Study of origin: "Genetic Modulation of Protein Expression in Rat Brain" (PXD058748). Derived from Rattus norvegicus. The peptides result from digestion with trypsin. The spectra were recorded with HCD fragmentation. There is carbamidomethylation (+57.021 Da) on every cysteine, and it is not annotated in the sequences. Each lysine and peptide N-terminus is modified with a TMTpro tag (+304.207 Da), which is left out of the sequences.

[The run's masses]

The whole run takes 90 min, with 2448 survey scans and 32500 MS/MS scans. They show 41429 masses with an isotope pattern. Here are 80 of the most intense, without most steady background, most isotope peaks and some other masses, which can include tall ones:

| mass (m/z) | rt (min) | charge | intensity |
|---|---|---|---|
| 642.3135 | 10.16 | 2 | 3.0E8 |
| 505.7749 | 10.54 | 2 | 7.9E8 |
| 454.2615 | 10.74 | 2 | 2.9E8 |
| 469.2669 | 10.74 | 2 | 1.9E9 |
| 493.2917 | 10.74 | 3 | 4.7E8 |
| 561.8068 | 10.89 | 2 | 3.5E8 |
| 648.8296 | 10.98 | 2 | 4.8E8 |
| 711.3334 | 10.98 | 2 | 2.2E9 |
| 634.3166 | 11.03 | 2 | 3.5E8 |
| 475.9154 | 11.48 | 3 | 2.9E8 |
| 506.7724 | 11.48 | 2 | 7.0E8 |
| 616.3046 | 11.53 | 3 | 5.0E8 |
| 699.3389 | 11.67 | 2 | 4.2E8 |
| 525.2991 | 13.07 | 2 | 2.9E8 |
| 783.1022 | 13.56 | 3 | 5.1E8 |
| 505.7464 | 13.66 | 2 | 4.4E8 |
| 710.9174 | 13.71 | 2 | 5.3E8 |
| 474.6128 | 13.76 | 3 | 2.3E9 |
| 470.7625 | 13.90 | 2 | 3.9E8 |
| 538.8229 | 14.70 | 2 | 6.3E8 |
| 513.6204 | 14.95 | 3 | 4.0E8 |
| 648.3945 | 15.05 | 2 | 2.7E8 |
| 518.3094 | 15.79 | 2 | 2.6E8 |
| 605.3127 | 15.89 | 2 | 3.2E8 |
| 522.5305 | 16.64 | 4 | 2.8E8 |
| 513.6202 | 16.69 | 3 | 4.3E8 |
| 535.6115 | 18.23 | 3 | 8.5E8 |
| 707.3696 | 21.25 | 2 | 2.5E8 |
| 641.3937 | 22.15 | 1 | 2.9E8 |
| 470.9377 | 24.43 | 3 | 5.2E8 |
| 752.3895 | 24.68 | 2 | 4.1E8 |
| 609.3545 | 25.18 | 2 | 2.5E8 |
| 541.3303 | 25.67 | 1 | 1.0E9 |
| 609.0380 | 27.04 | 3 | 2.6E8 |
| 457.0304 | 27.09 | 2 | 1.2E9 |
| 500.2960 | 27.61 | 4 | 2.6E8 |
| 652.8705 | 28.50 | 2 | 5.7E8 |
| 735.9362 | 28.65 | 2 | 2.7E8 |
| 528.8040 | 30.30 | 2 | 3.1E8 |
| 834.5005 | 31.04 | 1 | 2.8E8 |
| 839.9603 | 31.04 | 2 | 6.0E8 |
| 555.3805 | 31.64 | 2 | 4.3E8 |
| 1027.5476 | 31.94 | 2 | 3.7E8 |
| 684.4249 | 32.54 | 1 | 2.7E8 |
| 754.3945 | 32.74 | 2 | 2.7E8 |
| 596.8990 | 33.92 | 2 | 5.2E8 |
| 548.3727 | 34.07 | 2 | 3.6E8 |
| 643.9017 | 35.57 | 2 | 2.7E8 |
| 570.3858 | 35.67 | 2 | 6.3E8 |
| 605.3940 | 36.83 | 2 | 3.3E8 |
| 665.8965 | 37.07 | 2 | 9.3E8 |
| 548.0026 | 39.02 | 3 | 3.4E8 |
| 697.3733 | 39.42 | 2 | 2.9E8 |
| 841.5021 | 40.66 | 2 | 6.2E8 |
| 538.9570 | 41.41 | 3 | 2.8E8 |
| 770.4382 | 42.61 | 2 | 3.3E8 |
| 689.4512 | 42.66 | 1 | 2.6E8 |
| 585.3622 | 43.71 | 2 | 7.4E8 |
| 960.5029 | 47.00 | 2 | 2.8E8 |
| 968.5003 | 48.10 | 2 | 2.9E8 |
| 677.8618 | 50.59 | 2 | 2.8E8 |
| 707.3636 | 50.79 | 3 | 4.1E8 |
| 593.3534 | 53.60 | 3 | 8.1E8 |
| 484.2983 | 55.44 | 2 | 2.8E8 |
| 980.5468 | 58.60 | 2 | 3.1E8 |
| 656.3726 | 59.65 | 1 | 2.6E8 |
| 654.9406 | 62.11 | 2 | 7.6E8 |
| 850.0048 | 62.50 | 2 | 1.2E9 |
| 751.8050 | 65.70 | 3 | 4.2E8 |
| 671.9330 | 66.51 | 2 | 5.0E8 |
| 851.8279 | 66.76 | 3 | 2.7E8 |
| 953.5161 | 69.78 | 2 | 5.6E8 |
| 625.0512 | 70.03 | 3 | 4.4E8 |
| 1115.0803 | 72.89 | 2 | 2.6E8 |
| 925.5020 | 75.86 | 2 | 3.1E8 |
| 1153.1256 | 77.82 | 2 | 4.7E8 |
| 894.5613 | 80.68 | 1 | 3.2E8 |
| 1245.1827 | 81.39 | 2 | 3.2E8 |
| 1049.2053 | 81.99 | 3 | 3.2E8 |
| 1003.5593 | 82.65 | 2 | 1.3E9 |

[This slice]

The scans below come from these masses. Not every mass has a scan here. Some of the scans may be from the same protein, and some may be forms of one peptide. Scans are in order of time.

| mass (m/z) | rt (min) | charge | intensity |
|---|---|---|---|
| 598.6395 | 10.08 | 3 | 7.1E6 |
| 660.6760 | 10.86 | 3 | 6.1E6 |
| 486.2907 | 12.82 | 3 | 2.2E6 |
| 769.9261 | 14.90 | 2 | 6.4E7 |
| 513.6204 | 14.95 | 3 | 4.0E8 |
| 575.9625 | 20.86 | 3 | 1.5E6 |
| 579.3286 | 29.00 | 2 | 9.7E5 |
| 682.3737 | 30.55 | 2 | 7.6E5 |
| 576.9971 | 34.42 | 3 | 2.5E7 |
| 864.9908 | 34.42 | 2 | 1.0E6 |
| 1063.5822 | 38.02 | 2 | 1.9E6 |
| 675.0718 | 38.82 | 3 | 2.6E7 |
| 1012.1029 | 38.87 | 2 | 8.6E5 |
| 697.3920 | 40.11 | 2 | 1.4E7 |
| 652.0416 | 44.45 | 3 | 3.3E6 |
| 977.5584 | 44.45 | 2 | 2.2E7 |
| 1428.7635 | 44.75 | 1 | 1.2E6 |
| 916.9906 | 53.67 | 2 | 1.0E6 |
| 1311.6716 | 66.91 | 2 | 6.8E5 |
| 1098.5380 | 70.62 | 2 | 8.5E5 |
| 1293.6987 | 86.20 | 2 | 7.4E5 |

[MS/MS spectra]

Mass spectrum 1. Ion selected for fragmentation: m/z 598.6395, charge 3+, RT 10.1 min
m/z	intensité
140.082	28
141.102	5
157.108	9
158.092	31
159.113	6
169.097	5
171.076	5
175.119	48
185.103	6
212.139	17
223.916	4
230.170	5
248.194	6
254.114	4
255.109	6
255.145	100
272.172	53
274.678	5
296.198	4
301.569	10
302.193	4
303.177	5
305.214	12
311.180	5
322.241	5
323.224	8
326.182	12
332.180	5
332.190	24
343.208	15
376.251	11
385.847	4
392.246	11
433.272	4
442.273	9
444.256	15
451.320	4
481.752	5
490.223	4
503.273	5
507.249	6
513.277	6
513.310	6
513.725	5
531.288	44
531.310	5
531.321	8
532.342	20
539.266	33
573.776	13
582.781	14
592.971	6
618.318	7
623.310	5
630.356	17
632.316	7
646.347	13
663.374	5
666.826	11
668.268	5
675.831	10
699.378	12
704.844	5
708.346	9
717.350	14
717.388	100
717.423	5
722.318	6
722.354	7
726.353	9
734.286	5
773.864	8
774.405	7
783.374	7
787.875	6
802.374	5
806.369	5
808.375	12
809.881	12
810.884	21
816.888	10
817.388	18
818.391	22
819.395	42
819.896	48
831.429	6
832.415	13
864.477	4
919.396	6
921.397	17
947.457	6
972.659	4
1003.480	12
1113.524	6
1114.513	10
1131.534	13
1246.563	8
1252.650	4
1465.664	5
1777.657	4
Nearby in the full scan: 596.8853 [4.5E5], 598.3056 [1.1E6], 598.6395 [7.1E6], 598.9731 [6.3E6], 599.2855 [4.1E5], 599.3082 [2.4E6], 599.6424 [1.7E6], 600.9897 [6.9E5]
Candidates, best first: {"SRDQGNDSVSTAPR": "very high, 99%"}
Protein: Oxidation resistance protein 1 (Oxr1, Q4V8B0)
Assignments:
175.119: y1
272.172: y2
343.208: y3
444.256: y4
531.288: y5
630.356: y6
717.388: y7
832.415: y8
1003.480: y10
1131.534: y11
1246.563: y12
392.246: b1
274.678: b2 2+
663.374: b3
332.190: b3 2+
481.752: b6 2+
539.266: b7 2+
582.781: b8 2+
632.316: b9 2+
675.831: b10 2+
726.353: b11 2+
157.108: y1-H2O
158.092: y1-NH3
255.145: y2-NH3
326.182: y3-NH3
513.277: y5-H2O
699.378: y7-H2O
1113.524: y11-H2O
1114.513: y11-NH3
531.321: b2-NH3
646.347: b3-NH3
774.405: b4-NH3
831.429: b5-NH3
573.776: b8-H2O 2+
623.310: b9-H2O 2+
666.826: b10-H2O 2+
717.350: b11-H2O 2+
141.102: internal-AP-CO
169.097: internal-AP
305.214: tag ion

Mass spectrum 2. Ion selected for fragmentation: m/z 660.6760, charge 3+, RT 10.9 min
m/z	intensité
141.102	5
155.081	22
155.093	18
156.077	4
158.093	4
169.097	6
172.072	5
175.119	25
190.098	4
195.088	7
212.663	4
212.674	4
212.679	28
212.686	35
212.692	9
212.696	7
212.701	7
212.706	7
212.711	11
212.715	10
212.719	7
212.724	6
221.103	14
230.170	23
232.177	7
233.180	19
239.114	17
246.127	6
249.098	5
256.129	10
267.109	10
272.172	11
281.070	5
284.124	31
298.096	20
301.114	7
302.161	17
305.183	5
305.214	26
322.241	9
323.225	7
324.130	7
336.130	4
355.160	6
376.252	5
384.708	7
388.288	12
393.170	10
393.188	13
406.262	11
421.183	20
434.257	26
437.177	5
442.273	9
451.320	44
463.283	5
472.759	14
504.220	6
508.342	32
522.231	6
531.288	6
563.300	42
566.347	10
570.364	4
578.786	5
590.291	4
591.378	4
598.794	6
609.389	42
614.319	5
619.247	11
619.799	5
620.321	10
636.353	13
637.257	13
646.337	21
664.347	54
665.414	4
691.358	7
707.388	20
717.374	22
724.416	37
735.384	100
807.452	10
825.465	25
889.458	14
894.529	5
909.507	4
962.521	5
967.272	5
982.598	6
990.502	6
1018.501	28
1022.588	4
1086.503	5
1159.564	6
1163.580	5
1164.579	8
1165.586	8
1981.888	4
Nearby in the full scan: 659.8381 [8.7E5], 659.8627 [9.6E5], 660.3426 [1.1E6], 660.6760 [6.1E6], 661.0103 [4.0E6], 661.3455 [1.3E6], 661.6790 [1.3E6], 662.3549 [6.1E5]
Candidates, best first: {"EETAPGEHTDTGK": "very high, 99%"}
Protein: RCSD domain containing 1 (Rcsd1, A0A8I5YCC4)
Assignments:
451.320: y1
508.342: y2
609.389: y3
724.416: y4
825.465: y5
962.521: y6
434.257: b1
563.300: b2
664.347: b3
735.384: b4
889.458: b6
1018.501: b7
591.378: y3-H2O
707.388: y4-NH3
807.452: y5-H2O
472.759: y6-H2O 2+
614.319: y9-H2O 2+
646.337: b3-H2O
717.374: b4-H2O
619.799: b9-H2O 2+
406.262: a1
636.353: a3
990.502: a7
141.102: internal-AP-CO
155.081: internal-PG
169.097: internal-AP
221.103: internal-HT-H2O
239.114: internal-HT
249.098: internal-EH-H2O
267.109: internal-EH
284.124: internal-PGE
324.130: internal-GEH
355.160: internal-APGE
421.183: internal-PGEH
522.231: internal-PGEHT
637.257: internal-PGEHTD
305.214: tag ion

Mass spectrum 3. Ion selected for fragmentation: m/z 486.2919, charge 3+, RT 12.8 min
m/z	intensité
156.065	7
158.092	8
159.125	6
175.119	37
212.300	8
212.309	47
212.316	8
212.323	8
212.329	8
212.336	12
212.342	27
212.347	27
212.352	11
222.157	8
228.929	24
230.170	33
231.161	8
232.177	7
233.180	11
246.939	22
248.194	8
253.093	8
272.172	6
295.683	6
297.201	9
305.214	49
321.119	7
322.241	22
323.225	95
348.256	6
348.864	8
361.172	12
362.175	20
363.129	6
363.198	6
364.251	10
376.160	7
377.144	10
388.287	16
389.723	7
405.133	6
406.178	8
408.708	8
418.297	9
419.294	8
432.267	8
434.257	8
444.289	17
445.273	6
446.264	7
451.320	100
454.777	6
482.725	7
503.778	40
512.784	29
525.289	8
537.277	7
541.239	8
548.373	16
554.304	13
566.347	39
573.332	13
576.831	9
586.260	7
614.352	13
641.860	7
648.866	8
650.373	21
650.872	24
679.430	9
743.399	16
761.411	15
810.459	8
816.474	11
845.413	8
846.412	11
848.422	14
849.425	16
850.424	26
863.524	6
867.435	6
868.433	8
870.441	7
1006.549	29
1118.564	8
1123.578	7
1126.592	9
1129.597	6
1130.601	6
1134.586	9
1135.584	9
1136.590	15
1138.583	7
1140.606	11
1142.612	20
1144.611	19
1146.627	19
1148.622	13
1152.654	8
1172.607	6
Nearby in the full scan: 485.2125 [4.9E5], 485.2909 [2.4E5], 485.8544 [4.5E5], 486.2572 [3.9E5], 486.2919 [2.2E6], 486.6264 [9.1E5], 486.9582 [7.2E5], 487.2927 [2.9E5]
Candidates, best first: {"RETSLDK": "high, 90%"}
Protein: EEF1A lysine methyltransferase 2 (Eef1akmt2, A0A8I5ZLB6)
Assignments:
451.320: y1
566.347: y2
679.430: y3
434.257: y5 2+
231.161: b1 2+
295.683: b2 2+
389.723: b4 2+
446.264: b5 2+
1006.549: b6
503.778: b6 2+
573.332: b2-NH3
761.411: b4-NH3
305.214: tag ion

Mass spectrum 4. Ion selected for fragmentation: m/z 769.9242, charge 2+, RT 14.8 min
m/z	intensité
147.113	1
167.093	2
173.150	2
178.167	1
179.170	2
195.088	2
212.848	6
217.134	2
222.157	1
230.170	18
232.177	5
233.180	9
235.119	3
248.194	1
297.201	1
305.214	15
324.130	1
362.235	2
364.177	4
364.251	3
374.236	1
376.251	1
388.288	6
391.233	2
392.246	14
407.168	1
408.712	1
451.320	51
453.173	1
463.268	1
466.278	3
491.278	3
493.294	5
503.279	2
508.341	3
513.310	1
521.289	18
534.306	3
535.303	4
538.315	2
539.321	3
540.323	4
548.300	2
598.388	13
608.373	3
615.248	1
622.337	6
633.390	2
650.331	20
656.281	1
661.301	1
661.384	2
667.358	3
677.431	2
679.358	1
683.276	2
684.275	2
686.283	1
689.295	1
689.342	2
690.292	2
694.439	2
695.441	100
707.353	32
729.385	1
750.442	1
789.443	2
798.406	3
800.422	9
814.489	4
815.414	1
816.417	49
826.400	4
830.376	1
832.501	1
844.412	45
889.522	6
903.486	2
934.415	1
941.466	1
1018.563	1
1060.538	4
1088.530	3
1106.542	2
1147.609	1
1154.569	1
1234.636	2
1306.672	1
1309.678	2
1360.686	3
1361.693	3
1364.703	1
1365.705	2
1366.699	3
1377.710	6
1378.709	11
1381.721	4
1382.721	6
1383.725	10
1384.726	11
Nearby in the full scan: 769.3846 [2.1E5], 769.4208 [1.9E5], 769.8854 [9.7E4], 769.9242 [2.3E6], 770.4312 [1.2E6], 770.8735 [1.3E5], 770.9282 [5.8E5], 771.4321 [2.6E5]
Candidates, best first: {"SEEGHPFK": "very high, 99%"}
Protein: Reticulon-3 (Rtn3, Q6RJR6)
Assignments:
451.320: y1
598.388: y2
695.441: y3
832.501: y4
889.522: y5
1018.563: y6
1147.609: y7
392.246: b1
521.289: b2
650.331: b3
707.353: b4
844.412: b5
941.466: b6
1088.530: b7
677.431: y3-H2O
814.489: y4-H2O
503.279: b2-H2O
689.342: b4-H2O
826.400: b5-H2O
364.251: a1
493.294: a2
622.337: a3
679.358: a4
816.417: a5
1060.538: a7
167.093: internal-GH-CO
195.088: internal-GH
235.119: internal-HP
324.130: internal-EGH
453.173: internal-EEGH
305.214: tag ion

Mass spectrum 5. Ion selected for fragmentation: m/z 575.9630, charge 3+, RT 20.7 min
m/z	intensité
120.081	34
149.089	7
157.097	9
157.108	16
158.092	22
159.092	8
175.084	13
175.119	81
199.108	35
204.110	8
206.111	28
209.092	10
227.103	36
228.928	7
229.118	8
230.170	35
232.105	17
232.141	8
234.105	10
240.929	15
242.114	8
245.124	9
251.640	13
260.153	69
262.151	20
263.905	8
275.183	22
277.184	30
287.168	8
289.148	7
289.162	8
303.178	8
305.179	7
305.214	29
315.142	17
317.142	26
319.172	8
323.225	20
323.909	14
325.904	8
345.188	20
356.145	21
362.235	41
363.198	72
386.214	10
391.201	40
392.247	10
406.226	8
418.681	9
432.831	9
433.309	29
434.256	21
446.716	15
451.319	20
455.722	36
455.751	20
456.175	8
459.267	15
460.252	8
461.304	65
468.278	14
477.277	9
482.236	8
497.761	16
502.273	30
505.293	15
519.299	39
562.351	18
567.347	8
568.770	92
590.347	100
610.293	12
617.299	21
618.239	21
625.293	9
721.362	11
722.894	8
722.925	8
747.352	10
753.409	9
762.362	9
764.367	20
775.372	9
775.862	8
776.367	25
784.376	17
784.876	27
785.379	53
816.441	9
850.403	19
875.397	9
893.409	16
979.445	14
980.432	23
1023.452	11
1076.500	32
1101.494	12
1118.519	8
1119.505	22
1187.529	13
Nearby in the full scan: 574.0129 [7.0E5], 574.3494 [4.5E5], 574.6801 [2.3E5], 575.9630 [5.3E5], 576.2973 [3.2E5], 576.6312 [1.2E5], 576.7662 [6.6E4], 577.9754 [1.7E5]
Candidates, best first: {"GVEPEEFDRTSR": "very high, 99%"}
Protein: PHD finger protein 24 (Phf24, A0A8I6GMB9)
Assignments:
175.119: y1
262.151: y2
363.198: y3
519.299: y4
260.153: y4 2+
391.201: y6 2+
455.722: y7 2+
568.770: y9 2+
362.235: b1
461.304: b2
590.347: b3
816.441: b5
157.108: y1-H2O
158.092: y1-NH3
245.124: y2-NH3
345.188: y3-H2O
502.273: y4-NH3
251.640: y4-NH3 2+
617.299: y5-NH3
764.367: y6-NH3
893.409: y7-NH3
446.716: y7-H2O 2+
1118.519: y9-H2O
1119.505: y9-NH3
433.309: a2
562.351: a3
199.108: internal-EP-CO
209.092: internal-EP-H2O
227.103: internal-EP
229.118: internal-VE
356.145: internal-EPE
618.239: internal-PEEFD
120.081: immonium F
305.214: tag ion

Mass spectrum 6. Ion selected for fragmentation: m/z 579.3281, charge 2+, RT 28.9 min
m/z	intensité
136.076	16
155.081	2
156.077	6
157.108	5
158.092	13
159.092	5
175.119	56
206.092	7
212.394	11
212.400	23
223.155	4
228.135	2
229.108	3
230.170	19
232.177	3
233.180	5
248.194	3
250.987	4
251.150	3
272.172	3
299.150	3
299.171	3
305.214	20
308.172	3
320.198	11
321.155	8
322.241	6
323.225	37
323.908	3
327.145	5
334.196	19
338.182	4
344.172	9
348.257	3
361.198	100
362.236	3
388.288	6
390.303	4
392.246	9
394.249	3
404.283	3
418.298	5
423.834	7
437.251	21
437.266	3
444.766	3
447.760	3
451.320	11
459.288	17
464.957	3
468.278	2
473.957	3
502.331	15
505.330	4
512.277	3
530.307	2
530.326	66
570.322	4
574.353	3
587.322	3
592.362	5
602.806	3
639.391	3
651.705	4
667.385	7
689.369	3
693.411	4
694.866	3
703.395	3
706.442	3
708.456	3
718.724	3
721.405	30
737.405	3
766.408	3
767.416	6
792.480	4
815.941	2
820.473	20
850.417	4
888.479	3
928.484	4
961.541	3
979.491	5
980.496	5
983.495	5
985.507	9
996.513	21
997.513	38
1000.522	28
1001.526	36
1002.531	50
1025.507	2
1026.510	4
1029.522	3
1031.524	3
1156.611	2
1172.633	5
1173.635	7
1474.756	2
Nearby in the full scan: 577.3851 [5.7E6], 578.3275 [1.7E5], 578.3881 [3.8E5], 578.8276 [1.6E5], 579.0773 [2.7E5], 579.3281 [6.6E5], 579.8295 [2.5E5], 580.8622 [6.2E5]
Candidates, best first: {"SLSEVYR": "very high, 98%"}
Protein: HECT and RLD domain containing E3 ubiquitin protein ligase family member 1 (Herc1, A0A0G2JTT6)
Assignments:
175.119: y1
338.182: y2
437.251: y3
766.408: y6
392.246: b1
505.330: b2
592.362: b3
721.405: b4
820.473: b5
157.108: y1-H2O
158.092: y1-NH3
321.155: y2-NH3
574.353: b3-H2O
703.395: b4-H2O
693.411: a4
792.480: a5
570.322: parent-H2O 2+
136.076: immonium Y
305.214: tag ion

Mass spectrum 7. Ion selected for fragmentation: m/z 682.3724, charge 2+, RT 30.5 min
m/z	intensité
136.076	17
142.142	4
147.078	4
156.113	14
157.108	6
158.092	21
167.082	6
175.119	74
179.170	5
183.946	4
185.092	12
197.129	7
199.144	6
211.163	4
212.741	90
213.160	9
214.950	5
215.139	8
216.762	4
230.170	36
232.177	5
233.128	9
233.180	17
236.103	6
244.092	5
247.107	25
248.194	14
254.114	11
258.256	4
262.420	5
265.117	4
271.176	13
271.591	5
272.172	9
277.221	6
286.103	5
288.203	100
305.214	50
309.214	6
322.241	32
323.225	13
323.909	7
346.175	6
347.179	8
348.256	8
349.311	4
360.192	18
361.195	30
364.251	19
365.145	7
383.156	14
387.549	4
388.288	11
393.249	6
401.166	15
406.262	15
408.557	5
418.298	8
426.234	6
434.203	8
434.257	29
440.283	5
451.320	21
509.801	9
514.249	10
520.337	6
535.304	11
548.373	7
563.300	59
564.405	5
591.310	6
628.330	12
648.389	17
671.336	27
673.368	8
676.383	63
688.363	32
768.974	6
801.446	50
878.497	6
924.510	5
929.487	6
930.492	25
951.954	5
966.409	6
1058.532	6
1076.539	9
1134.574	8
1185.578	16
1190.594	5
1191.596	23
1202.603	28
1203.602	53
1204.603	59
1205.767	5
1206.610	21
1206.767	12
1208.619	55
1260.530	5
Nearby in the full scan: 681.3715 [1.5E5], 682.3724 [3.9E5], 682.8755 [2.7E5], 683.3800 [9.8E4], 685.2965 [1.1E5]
Candidates, best first: {"EELPSSELR": "very high, 98%"}
Protein: Oxidation resistance protein 1 (Oxr1, Q4V8B0)
Assignments:
175.119: y1
288.203: y2
591.310: y5
688.363: y6
801.446: y7
930.492: y8
434.257: b1
563.300: b2
676.383: b3
1076.539: b7
157.108: y1-H2O
158.092: y1-NH3
271.176: y2-NH3
671.336: y6-NH3
929.487: b6-H2O
1058.532: b7-H2O
406.262: a1
535.304: a2
648.389: a3
673.368: parent-H2O 2+
401.166: internal-PSSE
514.249: internal-PSSEL
305.214: tag ion

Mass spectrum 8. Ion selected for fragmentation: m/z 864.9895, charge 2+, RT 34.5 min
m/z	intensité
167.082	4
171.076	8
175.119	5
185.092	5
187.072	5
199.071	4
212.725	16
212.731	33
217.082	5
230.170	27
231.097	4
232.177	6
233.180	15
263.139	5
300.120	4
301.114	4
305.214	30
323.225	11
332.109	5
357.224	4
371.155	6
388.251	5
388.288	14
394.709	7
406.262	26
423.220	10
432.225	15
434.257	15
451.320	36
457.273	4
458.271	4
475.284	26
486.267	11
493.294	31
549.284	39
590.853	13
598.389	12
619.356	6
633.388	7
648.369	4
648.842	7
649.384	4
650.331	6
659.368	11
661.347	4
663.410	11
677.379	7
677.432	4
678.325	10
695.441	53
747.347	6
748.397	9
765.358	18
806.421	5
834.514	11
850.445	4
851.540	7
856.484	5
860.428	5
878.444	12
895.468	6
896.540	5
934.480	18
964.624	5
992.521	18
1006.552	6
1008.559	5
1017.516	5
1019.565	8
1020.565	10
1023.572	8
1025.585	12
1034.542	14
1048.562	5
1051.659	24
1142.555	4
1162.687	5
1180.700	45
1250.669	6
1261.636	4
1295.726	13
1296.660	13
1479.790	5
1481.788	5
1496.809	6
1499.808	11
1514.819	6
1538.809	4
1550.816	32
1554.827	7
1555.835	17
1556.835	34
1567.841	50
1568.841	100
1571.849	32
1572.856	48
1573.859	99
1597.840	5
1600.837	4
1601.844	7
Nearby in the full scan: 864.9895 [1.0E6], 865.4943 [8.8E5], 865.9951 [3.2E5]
Candidates, best first: {"EDESIRPFK": "very high, 99%"}
Protein: Epoxide hydrolase 1 (Ephx1, P07687)
Assignments:
451.320: y1
598.389: y2
695.441: y3
851.540: y4
964.624: y5
1051.659: y6
1180.700: y7
590.853: y7 2+
1295.726: y8
648.369: y8 2+
434.257: b1
549.284: b2
678.325: b3
765.358: b4
878.444: b5
1034.542: b6
677.432: y3-H2O
834.514: y4-NH3
1162.687: y7-H2O
747.347: b4-H2O
860.428: b5-H2O
1017.516: b6-NH3
1261.636: b8-NH3
406.262: a1
650.331: a3
850.445: a5
1006.552: a6
856.484: parent-NH3 2+
332.109: internal-DES
357.224: internal-SIR
486.267: internal-ESIR
305.214: tag ion

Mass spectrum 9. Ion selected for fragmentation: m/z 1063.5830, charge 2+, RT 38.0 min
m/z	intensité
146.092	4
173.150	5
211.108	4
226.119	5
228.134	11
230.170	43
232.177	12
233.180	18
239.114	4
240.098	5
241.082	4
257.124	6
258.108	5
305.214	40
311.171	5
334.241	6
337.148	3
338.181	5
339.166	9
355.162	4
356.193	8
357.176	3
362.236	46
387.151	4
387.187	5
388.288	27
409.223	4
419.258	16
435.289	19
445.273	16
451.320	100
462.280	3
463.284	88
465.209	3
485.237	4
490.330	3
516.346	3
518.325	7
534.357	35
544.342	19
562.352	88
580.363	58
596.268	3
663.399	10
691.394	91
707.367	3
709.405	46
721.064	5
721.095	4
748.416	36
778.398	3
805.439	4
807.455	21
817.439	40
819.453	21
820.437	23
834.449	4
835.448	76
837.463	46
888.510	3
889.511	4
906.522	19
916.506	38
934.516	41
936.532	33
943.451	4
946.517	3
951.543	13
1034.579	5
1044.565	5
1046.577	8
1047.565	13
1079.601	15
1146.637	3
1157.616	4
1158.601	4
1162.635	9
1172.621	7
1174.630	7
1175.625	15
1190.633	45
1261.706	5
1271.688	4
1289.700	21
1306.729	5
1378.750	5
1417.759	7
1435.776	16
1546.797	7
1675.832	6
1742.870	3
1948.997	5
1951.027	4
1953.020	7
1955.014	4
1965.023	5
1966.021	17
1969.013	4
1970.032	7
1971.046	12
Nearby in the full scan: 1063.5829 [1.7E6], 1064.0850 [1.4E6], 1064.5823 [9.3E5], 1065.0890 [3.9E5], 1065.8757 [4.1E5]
Candidates, best first: {"GTVEGSVQQVQEEK": "very high, 99%"}
Protein: PHD finger protein 24 (Phf24, A0A8I6GMB9)
Assignments:
451.320: y1
580.363: y2
709.405: y3
837.463: y4
936.532: y5
1378.750: y9
1435.776: y10
362.236: b1
463.284: b2
562.352: b3
691.394: b4
748.416: b5
835.448: b6
934.516: b7
1190.633: b9
1289.700: b10
1417.759: b11
1546.797: b12
1675.832: b13
819.453: y4-H2O
820.437: y4-NH3
1046.577: y6-H2O
1047.565: y6-NH3
1174.630: y7-H2O
1175.625: y7-NH3
445.273: b2-H2O
544.342: b3-H2O
817.439: b6-H2O
916.506: b7-H2O
1044.565: b8-H2O
1172.621: b9-H2O
1271.688: b10-H2O
334.241: a1
435.289: a2
534.357: a3
663.399: a4
807.455: a6
906.522: a7
1162.635: a9
1261.706: a10
228.134: internal-VQ
240.098: internal-QE-H2O
257.124: internal-QQ
258.108: internal-QE
339.166: internal-VQE-H2O
356.193: internal-VQQ
357.176: internal-VQE
387.151: internal-QEE
387.187: internal-TVEG
485.237: internal-QVQE
305.214: tag ion

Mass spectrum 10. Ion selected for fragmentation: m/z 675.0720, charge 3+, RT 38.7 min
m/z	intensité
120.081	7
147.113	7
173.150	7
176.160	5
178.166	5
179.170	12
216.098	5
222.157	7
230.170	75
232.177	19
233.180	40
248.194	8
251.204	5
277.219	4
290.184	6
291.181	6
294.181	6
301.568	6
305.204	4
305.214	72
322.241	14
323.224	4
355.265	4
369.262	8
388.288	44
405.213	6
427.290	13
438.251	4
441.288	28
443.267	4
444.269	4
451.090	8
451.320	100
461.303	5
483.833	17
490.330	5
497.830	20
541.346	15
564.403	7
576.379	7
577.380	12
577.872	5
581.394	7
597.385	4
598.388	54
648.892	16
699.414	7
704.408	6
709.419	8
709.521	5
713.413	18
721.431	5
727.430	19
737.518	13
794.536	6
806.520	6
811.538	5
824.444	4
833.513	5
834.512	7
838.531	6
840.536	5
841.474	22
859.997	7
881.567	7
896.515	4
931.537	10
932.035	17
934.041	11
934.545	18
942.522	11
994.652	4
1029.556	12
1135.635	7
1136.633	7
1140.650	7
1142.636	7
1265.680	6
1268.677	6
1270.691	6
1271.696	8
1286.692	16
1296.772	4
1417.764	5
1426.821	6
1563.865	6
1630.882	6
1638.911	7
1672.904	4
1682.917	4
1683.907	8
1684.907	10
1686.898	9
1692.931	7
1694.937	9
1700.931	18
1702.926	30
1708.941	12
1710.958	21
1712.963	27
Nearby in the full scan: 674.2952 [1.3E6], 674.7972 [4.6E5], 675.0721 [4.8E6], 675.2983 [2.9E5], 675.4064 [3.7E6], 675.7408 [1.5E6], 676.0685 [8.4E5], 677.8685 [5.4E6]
Candidates, best first: {"KGSLSTNEFK": "very high, 99%"}
Protein: S100 calcium binding protein A13 (S100a13, A0ABK0L907)
Assignments:
451.320: y1
598.388: y2
727.430: y3
841.474: y4
942.522: y5
1029.556: y6
1142.636: y7
1286.692: y9
737.518: b1
369.262: b1 2+
794.536: b2
881.567: b3
441.288: b3 2+
994.652: b4
497.830: b4 2+
541.346: b5 2+
1296.772: b7
648.892: b7 2+
713.413: b8 2+
291.181: y2-NH3 2+
709.419: y3-H2O
824.444: y4-NH3
1268.677: y9-H2O
704.408: b8-H2O 2+
709.521: a1
120.081: immonium F
305.214: tag ion

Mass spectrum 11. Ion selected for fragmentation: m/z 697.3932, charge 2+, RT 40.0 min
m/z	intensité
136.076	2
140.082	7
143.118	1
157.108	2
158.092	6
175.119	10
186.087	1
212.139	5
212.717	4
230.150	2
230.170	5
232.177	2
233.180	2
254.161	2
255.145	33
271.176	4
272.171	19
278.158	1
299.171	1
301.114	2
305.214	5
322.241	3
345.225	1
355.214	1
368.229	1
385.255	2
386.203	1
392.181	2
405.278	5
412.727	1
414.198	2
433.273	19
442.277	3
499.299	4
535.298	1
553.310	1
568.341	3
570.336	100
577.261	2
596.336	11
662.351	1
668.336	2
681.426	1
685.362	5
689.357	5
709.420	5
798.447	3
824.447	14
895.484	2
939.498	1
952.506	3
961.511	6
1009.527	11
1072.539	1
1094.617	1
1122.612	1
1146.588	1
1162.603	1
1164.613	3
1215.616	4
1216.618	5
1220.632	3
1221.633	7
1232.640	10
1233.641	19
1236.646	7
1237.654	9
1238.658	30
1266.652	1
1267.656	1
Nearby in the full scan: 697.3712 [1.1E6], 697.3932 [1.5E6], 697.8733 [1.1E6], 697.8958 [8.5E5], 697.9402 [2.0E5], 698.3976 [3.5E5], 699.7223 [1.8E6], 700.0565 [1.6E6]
Candidates, best first: {"HGPLDPVAQR": "high, 85%"}
Protein: RCG26687 (rCG_26687, A6HLV0)
Assignments:
175.119: y1
570.336: y5
685.362: y6
798.447: y7
895.484: y8
952.506: y9
442.277: b1
499.299: b2
596.336: b3
709.420: b4
824.447: b5
412.727: b5 2+
157.108: y1-H2O
158.092: y1-NH3
553.310: y5-NH3
668.336: y6-NH3
568.341: a3
299.171: internal-VAQ
305.214: tag ion

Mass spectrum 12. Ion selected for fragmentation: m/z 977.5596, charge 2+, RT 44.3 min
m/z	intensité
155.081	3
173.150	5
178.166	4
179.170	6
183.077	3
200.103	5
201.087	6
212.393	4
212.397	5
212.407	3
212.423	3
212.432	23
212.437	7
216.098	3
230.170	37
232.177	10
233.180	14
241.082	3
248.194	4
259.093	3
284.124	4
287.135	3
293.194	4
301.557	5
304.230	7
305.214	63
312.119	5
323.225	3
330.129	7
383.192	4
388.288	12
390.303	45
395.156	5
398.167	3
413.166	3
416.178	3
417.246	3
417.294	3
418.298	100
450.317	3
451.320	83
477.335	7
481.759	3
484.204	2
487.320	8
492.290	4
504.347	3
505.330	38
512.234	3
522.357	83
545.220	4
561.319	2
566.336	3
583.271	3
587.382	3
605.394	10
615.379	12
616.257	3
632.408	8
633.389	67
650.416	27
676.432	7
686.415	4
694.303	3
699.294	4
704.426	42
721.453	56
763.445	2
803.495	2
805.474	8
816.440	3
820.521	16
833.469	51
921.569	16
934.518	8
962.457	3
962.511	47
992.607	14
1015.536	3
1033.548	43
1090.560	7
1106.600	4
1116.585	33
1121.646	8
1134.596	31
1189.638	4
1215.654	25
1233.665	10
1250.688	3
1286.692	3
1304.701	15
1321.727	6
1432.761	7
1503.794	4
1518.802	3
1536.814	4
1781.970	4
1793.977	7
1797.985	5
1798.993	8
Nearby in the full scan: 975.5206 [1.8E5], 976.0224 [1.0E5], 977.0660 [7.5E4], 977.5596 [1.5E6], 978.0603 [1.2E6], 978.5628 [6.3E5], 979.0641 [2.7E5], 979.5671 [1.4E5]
Candidates, best first: {"LSQAEEATVAQAK": "very high, 99%"}
Protein: A-kinase anchor protein 5 (Akap5, P24587)
Assignments:
451.320: y1
522.357: y2
650.416: y3
721.453: y4
820.521: y5
921.569: y6
992.607: y7
1121.646: y8
1250.688: y9
1321.727: y10
1536.814: y12
418.298: b1
505.330: b2
633.389: b3
704.426: b4
833.469: b5
962.511: b6
1033.548: b7
1134.596: b8
1233.665: b9
1304.701: b10
1432.761: b11
1503.794: b12
504.347: y2-H2O
632.408: y3-H2O
803.495: y5-NH3
1518.802: y12-H2O
487.320: b2-H2O
615.379: b3-H2O
686.415: b4-H2O
816.440: b5-NH3
1015.536: b7-H2O
1116.585: b8-H2O
1215.654: b9-H2O
1286.692: b10-H2O
390.303: a1
477.335: a2
605.394: a3
676.432: a4
805.474: a5
934.518: a6
1106.600: a8
183.077: internal-AE-H2O
200.103: internal-QA
201.087: internal-AE
216.098: internal-SQ
241.082: internal-EE-H2O
259.093: internal-EE
287.135: internal-SQA
312.119: internal-AEE-H2O
330.129: internal-AEE
416.178: internal-SQAE
305.214: tag ion

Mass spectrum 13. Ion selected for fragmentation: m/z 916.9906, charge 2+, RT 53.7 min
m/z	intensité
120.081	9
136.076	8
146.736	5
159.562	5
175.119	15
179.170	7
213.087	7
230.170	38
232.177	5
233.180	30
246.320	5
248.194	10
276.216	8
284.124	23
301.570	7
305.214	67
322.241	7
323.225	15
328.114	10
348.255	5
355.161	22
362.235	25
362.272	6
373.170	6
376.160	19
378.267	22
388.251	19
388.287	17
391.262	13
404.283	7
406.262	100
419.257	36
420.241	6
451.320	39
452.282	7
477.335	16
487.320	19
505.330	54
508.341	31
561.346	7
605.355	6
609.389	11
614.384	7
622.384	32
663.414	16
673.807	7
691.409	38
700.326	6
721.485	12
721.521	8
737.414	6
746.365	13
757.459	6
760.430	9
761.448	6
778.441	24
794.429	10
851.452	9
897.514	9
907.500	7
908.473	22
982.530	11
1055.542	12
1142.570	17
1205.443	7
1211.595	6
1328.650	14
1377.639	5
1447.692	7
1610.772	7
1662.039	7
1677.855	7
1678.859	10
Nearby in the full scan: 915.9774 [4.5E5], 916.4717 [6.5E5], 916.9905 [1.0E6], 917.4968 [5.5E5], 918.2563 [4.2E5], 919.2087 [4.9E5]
Candidates, best first: {"TVWSFGGGDNGK": "very high, 99%"}
Protein: HECT and RLD domain containing E3 ubiquitin protein ligase family member 1 (Herc1, A0A0G2JTT6)
Assignments:
451.320: y1
508.341: y2
622.384: y3
737.414: y4
794.429: y5
851.452: y6
908.473: y7
1055.542: y8
1142.570: y9
1328.650: y10
406.262: b1
505.330: b2
691.409: b3
778.441: b4
982.530: b6
1211.595: b9
605.355: y3-NH3
487.320: b2-H2O
760.430: b4-H2O
907.500: b5-H2O
378.267: a1
477.335: a2
663.414: a3
120.081: immonium F
305.214: tag ion

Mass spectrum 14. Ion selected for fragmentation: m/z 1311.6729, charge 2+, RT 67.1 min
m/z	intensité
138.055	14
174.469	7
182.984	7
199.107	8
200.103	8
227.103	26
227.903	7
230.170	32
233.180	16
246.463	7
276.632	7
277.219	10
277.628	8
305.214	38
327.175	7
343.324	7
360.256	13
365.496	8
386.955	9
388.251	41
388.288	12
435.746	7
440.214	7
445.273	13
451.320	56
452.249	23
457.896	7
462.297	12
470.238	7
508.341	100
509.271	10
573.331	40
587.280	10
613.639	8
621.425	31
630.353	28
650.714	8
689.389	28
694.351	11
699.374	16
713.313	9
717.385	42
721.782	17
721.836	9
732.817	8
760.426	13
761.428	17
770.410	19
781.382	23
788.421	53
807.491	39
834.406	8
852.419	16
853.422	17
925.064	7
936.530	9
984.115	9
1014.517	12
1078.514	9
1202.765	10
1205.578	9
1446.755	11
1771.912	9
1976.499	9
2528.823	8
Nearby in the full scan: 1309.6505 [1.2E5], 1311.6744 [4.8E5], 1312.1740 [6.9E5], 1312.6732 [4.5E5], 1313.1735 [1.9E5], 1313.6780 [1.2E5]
Candidates, best first: {"M[+15.9949]GQGSAPEVNFTFEGEIGK": "very high, 99%"}
Protein: Latexin (Lxn, Q64361)
Assignments:
451.320: y1
508.341: y2
621.425: y3
807.491: y5
936.530: y6
452.249: b1
509.271: b2
694.351: b4
781.382: b5
852.419: b6
1078.514: b8
445.273: b2-CH4SO
573.331: b3-CH4SO
630.353: b4-CH4SO
717.385: b5-CH4SO
788.421: b6-CH4SO
834.406: b6-H2O
1014.517: b8-CH4SO
440.214: internal-PEVN
587.280: internal-PEVNF
305.214: tag ion
853.422: b6 13C

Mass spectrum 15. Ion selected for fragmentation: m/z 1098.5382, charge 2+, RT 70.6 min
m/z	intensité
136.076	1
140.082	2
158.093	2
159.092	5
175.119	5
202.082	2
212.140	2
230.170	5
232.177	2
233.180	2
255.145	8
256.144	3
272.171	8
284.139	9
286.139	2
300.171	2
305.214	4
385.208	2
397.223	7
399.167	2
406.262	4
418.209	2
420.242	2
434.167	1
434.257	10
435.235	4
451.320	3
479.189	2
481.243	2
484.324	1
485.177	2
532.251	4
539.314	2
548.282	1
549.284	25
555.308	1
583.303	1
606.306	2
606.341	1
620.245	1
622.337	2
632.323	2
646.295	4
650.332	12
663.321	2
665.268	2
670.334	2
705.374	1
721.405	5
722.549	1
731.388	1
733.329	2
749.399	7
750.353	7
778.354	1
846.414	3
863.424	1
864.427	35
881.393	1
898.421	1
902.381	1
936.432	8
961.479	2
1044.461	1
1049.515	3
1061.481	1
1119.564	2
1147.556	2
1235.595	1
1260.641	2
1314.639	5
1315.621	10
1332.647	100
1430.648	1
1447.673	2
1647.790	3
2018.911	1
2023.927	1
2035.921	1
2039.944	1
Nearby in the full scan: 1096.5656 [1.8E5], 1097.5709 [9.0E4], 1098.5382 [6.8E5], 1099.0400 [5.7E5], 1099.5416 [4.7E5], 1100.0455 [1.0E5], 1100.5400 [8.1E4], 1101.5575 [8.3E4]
Candidates, best first: {"EDTVDPWLWSNNYPR": "very high, 99%"}
Protein: G-protein coupled receptor-associated sorting protein 1 (Gprasp1, Q920R4)
Assignments:
175.119: y1
272.171: y2
435.235: y3
663.321: y5
750.353: y6
936.432: y7
1049.515: y8
1235.595: y9
1332.647: y10
1447.673: y11
434.257: b1
549.284: b2
650.332: b3
749.399: b4
864.427: b5
961.479: b6
1147.556: b7
1260.641: b8
1647.790: b11
158.093: y1-NH3
255.145: y2-NH3
418.209: y3-NH3
532.251: y4-NH3
646.295: y5-NH3
733.329: y6-NH3
1314.639: y10-H2O
1315.621: y10-NH3
1430.648: y11-NH3
632.323: b3-H2O
731.388: b4-H2O
846.414: b5-H2O
406.262: a1
622.337: a3
721.405: a4
1119.564: a7
202.082: internal-SN
256.144: internal-PW-CO
284.139: internal-PW
300.171: internal-WL
397.223: internal-PWL
399.167: internal-DPW
479.189: internal-SNNY
583.303: internal-PWLW
670.334: internal-PWLWS
136.076: immonium Y
159.092: immonium W
305.214: tag ion

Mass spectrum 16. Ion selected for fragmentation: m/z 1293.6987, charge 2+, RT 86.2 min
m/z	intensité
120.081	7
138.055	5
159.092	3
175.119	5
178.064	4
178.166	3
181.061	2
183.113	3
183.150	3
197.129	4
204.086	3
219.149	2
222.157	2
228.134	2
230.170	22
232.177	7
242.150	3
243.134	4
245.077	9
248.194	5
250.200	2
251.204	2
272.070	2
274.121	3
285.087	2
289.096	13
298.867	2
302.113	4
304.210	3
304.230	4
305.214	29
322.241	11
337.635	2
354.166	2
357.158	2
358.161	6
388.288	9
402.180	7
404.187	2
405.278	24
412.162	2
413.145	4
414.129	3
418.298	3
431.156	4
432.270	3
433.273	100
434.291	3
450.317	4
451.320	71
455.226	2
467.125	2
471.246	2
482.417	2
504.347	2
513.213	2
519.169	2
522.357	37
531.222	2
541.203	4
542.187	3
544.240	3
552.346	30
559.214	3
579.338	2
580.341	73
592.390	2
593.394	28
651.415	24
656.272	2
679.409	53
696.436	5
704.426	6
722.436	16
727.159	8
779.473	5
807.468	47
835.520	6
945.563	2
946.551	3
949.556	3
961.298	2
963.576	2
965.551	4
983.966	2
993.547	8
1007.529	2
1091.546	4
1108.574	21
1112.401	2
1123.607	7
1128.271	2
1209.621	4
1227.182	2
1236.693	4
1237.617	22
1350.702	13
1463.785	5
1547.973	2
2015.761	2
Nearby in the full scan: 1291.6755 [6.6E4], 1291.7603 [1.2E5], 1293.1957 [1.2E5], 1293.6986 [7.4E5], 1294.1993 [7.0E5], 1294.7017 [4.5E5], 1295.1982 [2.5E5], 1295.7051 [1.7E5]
Candidates, best first: {"QFVQWDELLCQLEAAK": "very high, 99%"}
Protein: Dynactin 3-like 1 (Dctn3, A0A8I6ACK1)
Assignments:
451.320: y1
522.357: y2
593.394: y3
722.436: y4
835.520: y5
963.576: y6
1123.607: y7
1236.693: y8
433.273: b1
580.341: b2
679.409: b3
807.468: b4
993.547: b5
1108.574: b6
1237.617: b7
1350.702: b8
1463.785: b9
434.291: y1-NH3
504.347: y2-H2O
704.426: y4-H2O
945.563: y6-H2O
946.551: y6-NH3
1091.546: b6-NH3
405.278: a1
552.346: a2
651.415: a3
779.473: a4
965.551: a5
1209.621: a7
228.134: internal-VQ
242.150: internal-QL
243.134: internal-EL
245.077: internal-DE
274.121: internal-LC
289.096: internal-CQ
302.113: internal-WD
358.161: internal-DEL
402.180: internal-LCQ
413.145: internal-WDE-H2O
431.156: internal-WDE
471.246: internal-DELL
531.222: internal-CQLE
544.240: internal-WDEL
559.214: internal-QWDE
120.081: immonium F
159.092: immonium W
305.214: tag ion

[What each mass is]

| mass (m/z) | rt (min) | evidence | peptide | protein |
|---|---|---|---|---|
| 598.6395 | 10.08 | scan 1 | SRDQGNDSVSTAPR | Oxr1 |
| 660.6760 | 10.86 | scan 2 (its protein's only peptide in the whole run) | EETAPGEHTDTGK | Rcsd1 (rests on one peptide) |
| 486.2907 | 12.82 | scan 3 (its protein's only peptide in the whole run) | RETSLDK | Eef1akmt2 (rests on one peptide) |
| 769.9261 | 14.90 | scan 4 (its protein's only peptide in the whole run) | SEEGHPFK | Rtn3 (rests on one peptide) |
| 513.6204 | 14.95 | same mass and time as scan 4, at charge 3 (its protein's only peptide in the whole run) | SEEGHPFK | Rtn3 (rests on one peptide) |
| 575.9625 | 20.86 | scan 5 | GVEPEEFDRTSR | Phf24 |
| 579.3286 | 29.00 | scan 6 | SLSEVYR | Herc1 |
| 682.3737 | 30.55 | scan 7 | EELPSSELR | Oxr1 |
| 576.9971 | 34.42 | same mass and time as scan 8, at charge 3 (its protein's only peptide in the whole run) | EDESIRPFK | Ephx1 (rests on one peptide) |
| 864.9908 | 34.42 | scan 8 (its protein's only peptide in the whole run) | EDESIRPFK | Ephx1 (rests on one peptide) |
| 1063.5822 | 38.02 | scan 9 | GTVEGSVQQVQEEK | Phf24 |
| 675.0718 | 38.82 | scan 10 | KGSLSTNEFK | S100a13 |
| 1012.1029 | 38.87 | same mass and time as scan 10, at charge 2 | KGSLSTNEFK | S100a13 |
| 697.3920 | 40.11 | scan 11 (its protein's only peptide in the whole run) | HGPLDPVAQR | RCG26687 (A6HLV0) (rests on one peptide) |
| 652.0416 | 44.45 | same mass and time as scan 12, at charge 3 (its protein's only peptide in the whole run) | LSQAEEATVAQAK | Akap5 (rests on one peptide) |
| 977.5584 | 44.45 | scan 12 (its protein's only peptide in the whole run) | LSQAEEATVAQAK | Akap5 (rests on one peptide) |
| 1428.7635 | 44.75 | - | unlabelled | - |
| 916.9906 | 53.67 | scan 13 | TVWSFGGGDNGK | Herc1 |
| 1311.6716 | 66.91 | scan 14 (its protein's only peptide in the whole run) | M[+15.9949]GQGSAPEVNFTFEGEIGK | Lxn (rests on one peptide) |
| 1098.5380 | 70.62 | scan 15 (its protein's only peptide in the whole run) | EDTVDPWLWSNNYPR | Gprasp1 (rests on one peptide) |
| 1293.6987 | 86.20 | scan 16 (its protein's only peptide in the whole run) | QFVQWDELLCQLEAAK | Dctn3 (rests on one peptide) |

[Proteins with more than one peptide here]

- Scans 1 and 7: 2 peptides of Oxidation resistance protein 1 (Oxr1, Q4V8B0). These scans cover residues 309-322 and 343-351 of its 839 residues.
- Scans 5 and 9: 2 peptides of PHD finger protein 24 (Phf24, A0A8I6GMB9). These scans cover residues 46-59 and 87-98 of its 400 residues.
- Scans 6 and 13: 2 peptides of HECT and RLD domain containing E3 ubiquitin protein ligase family member 1 (Herc1, A0A0G2JTT6). These scans cover residues 582-593 and 1292-1298 of its 4869 residues.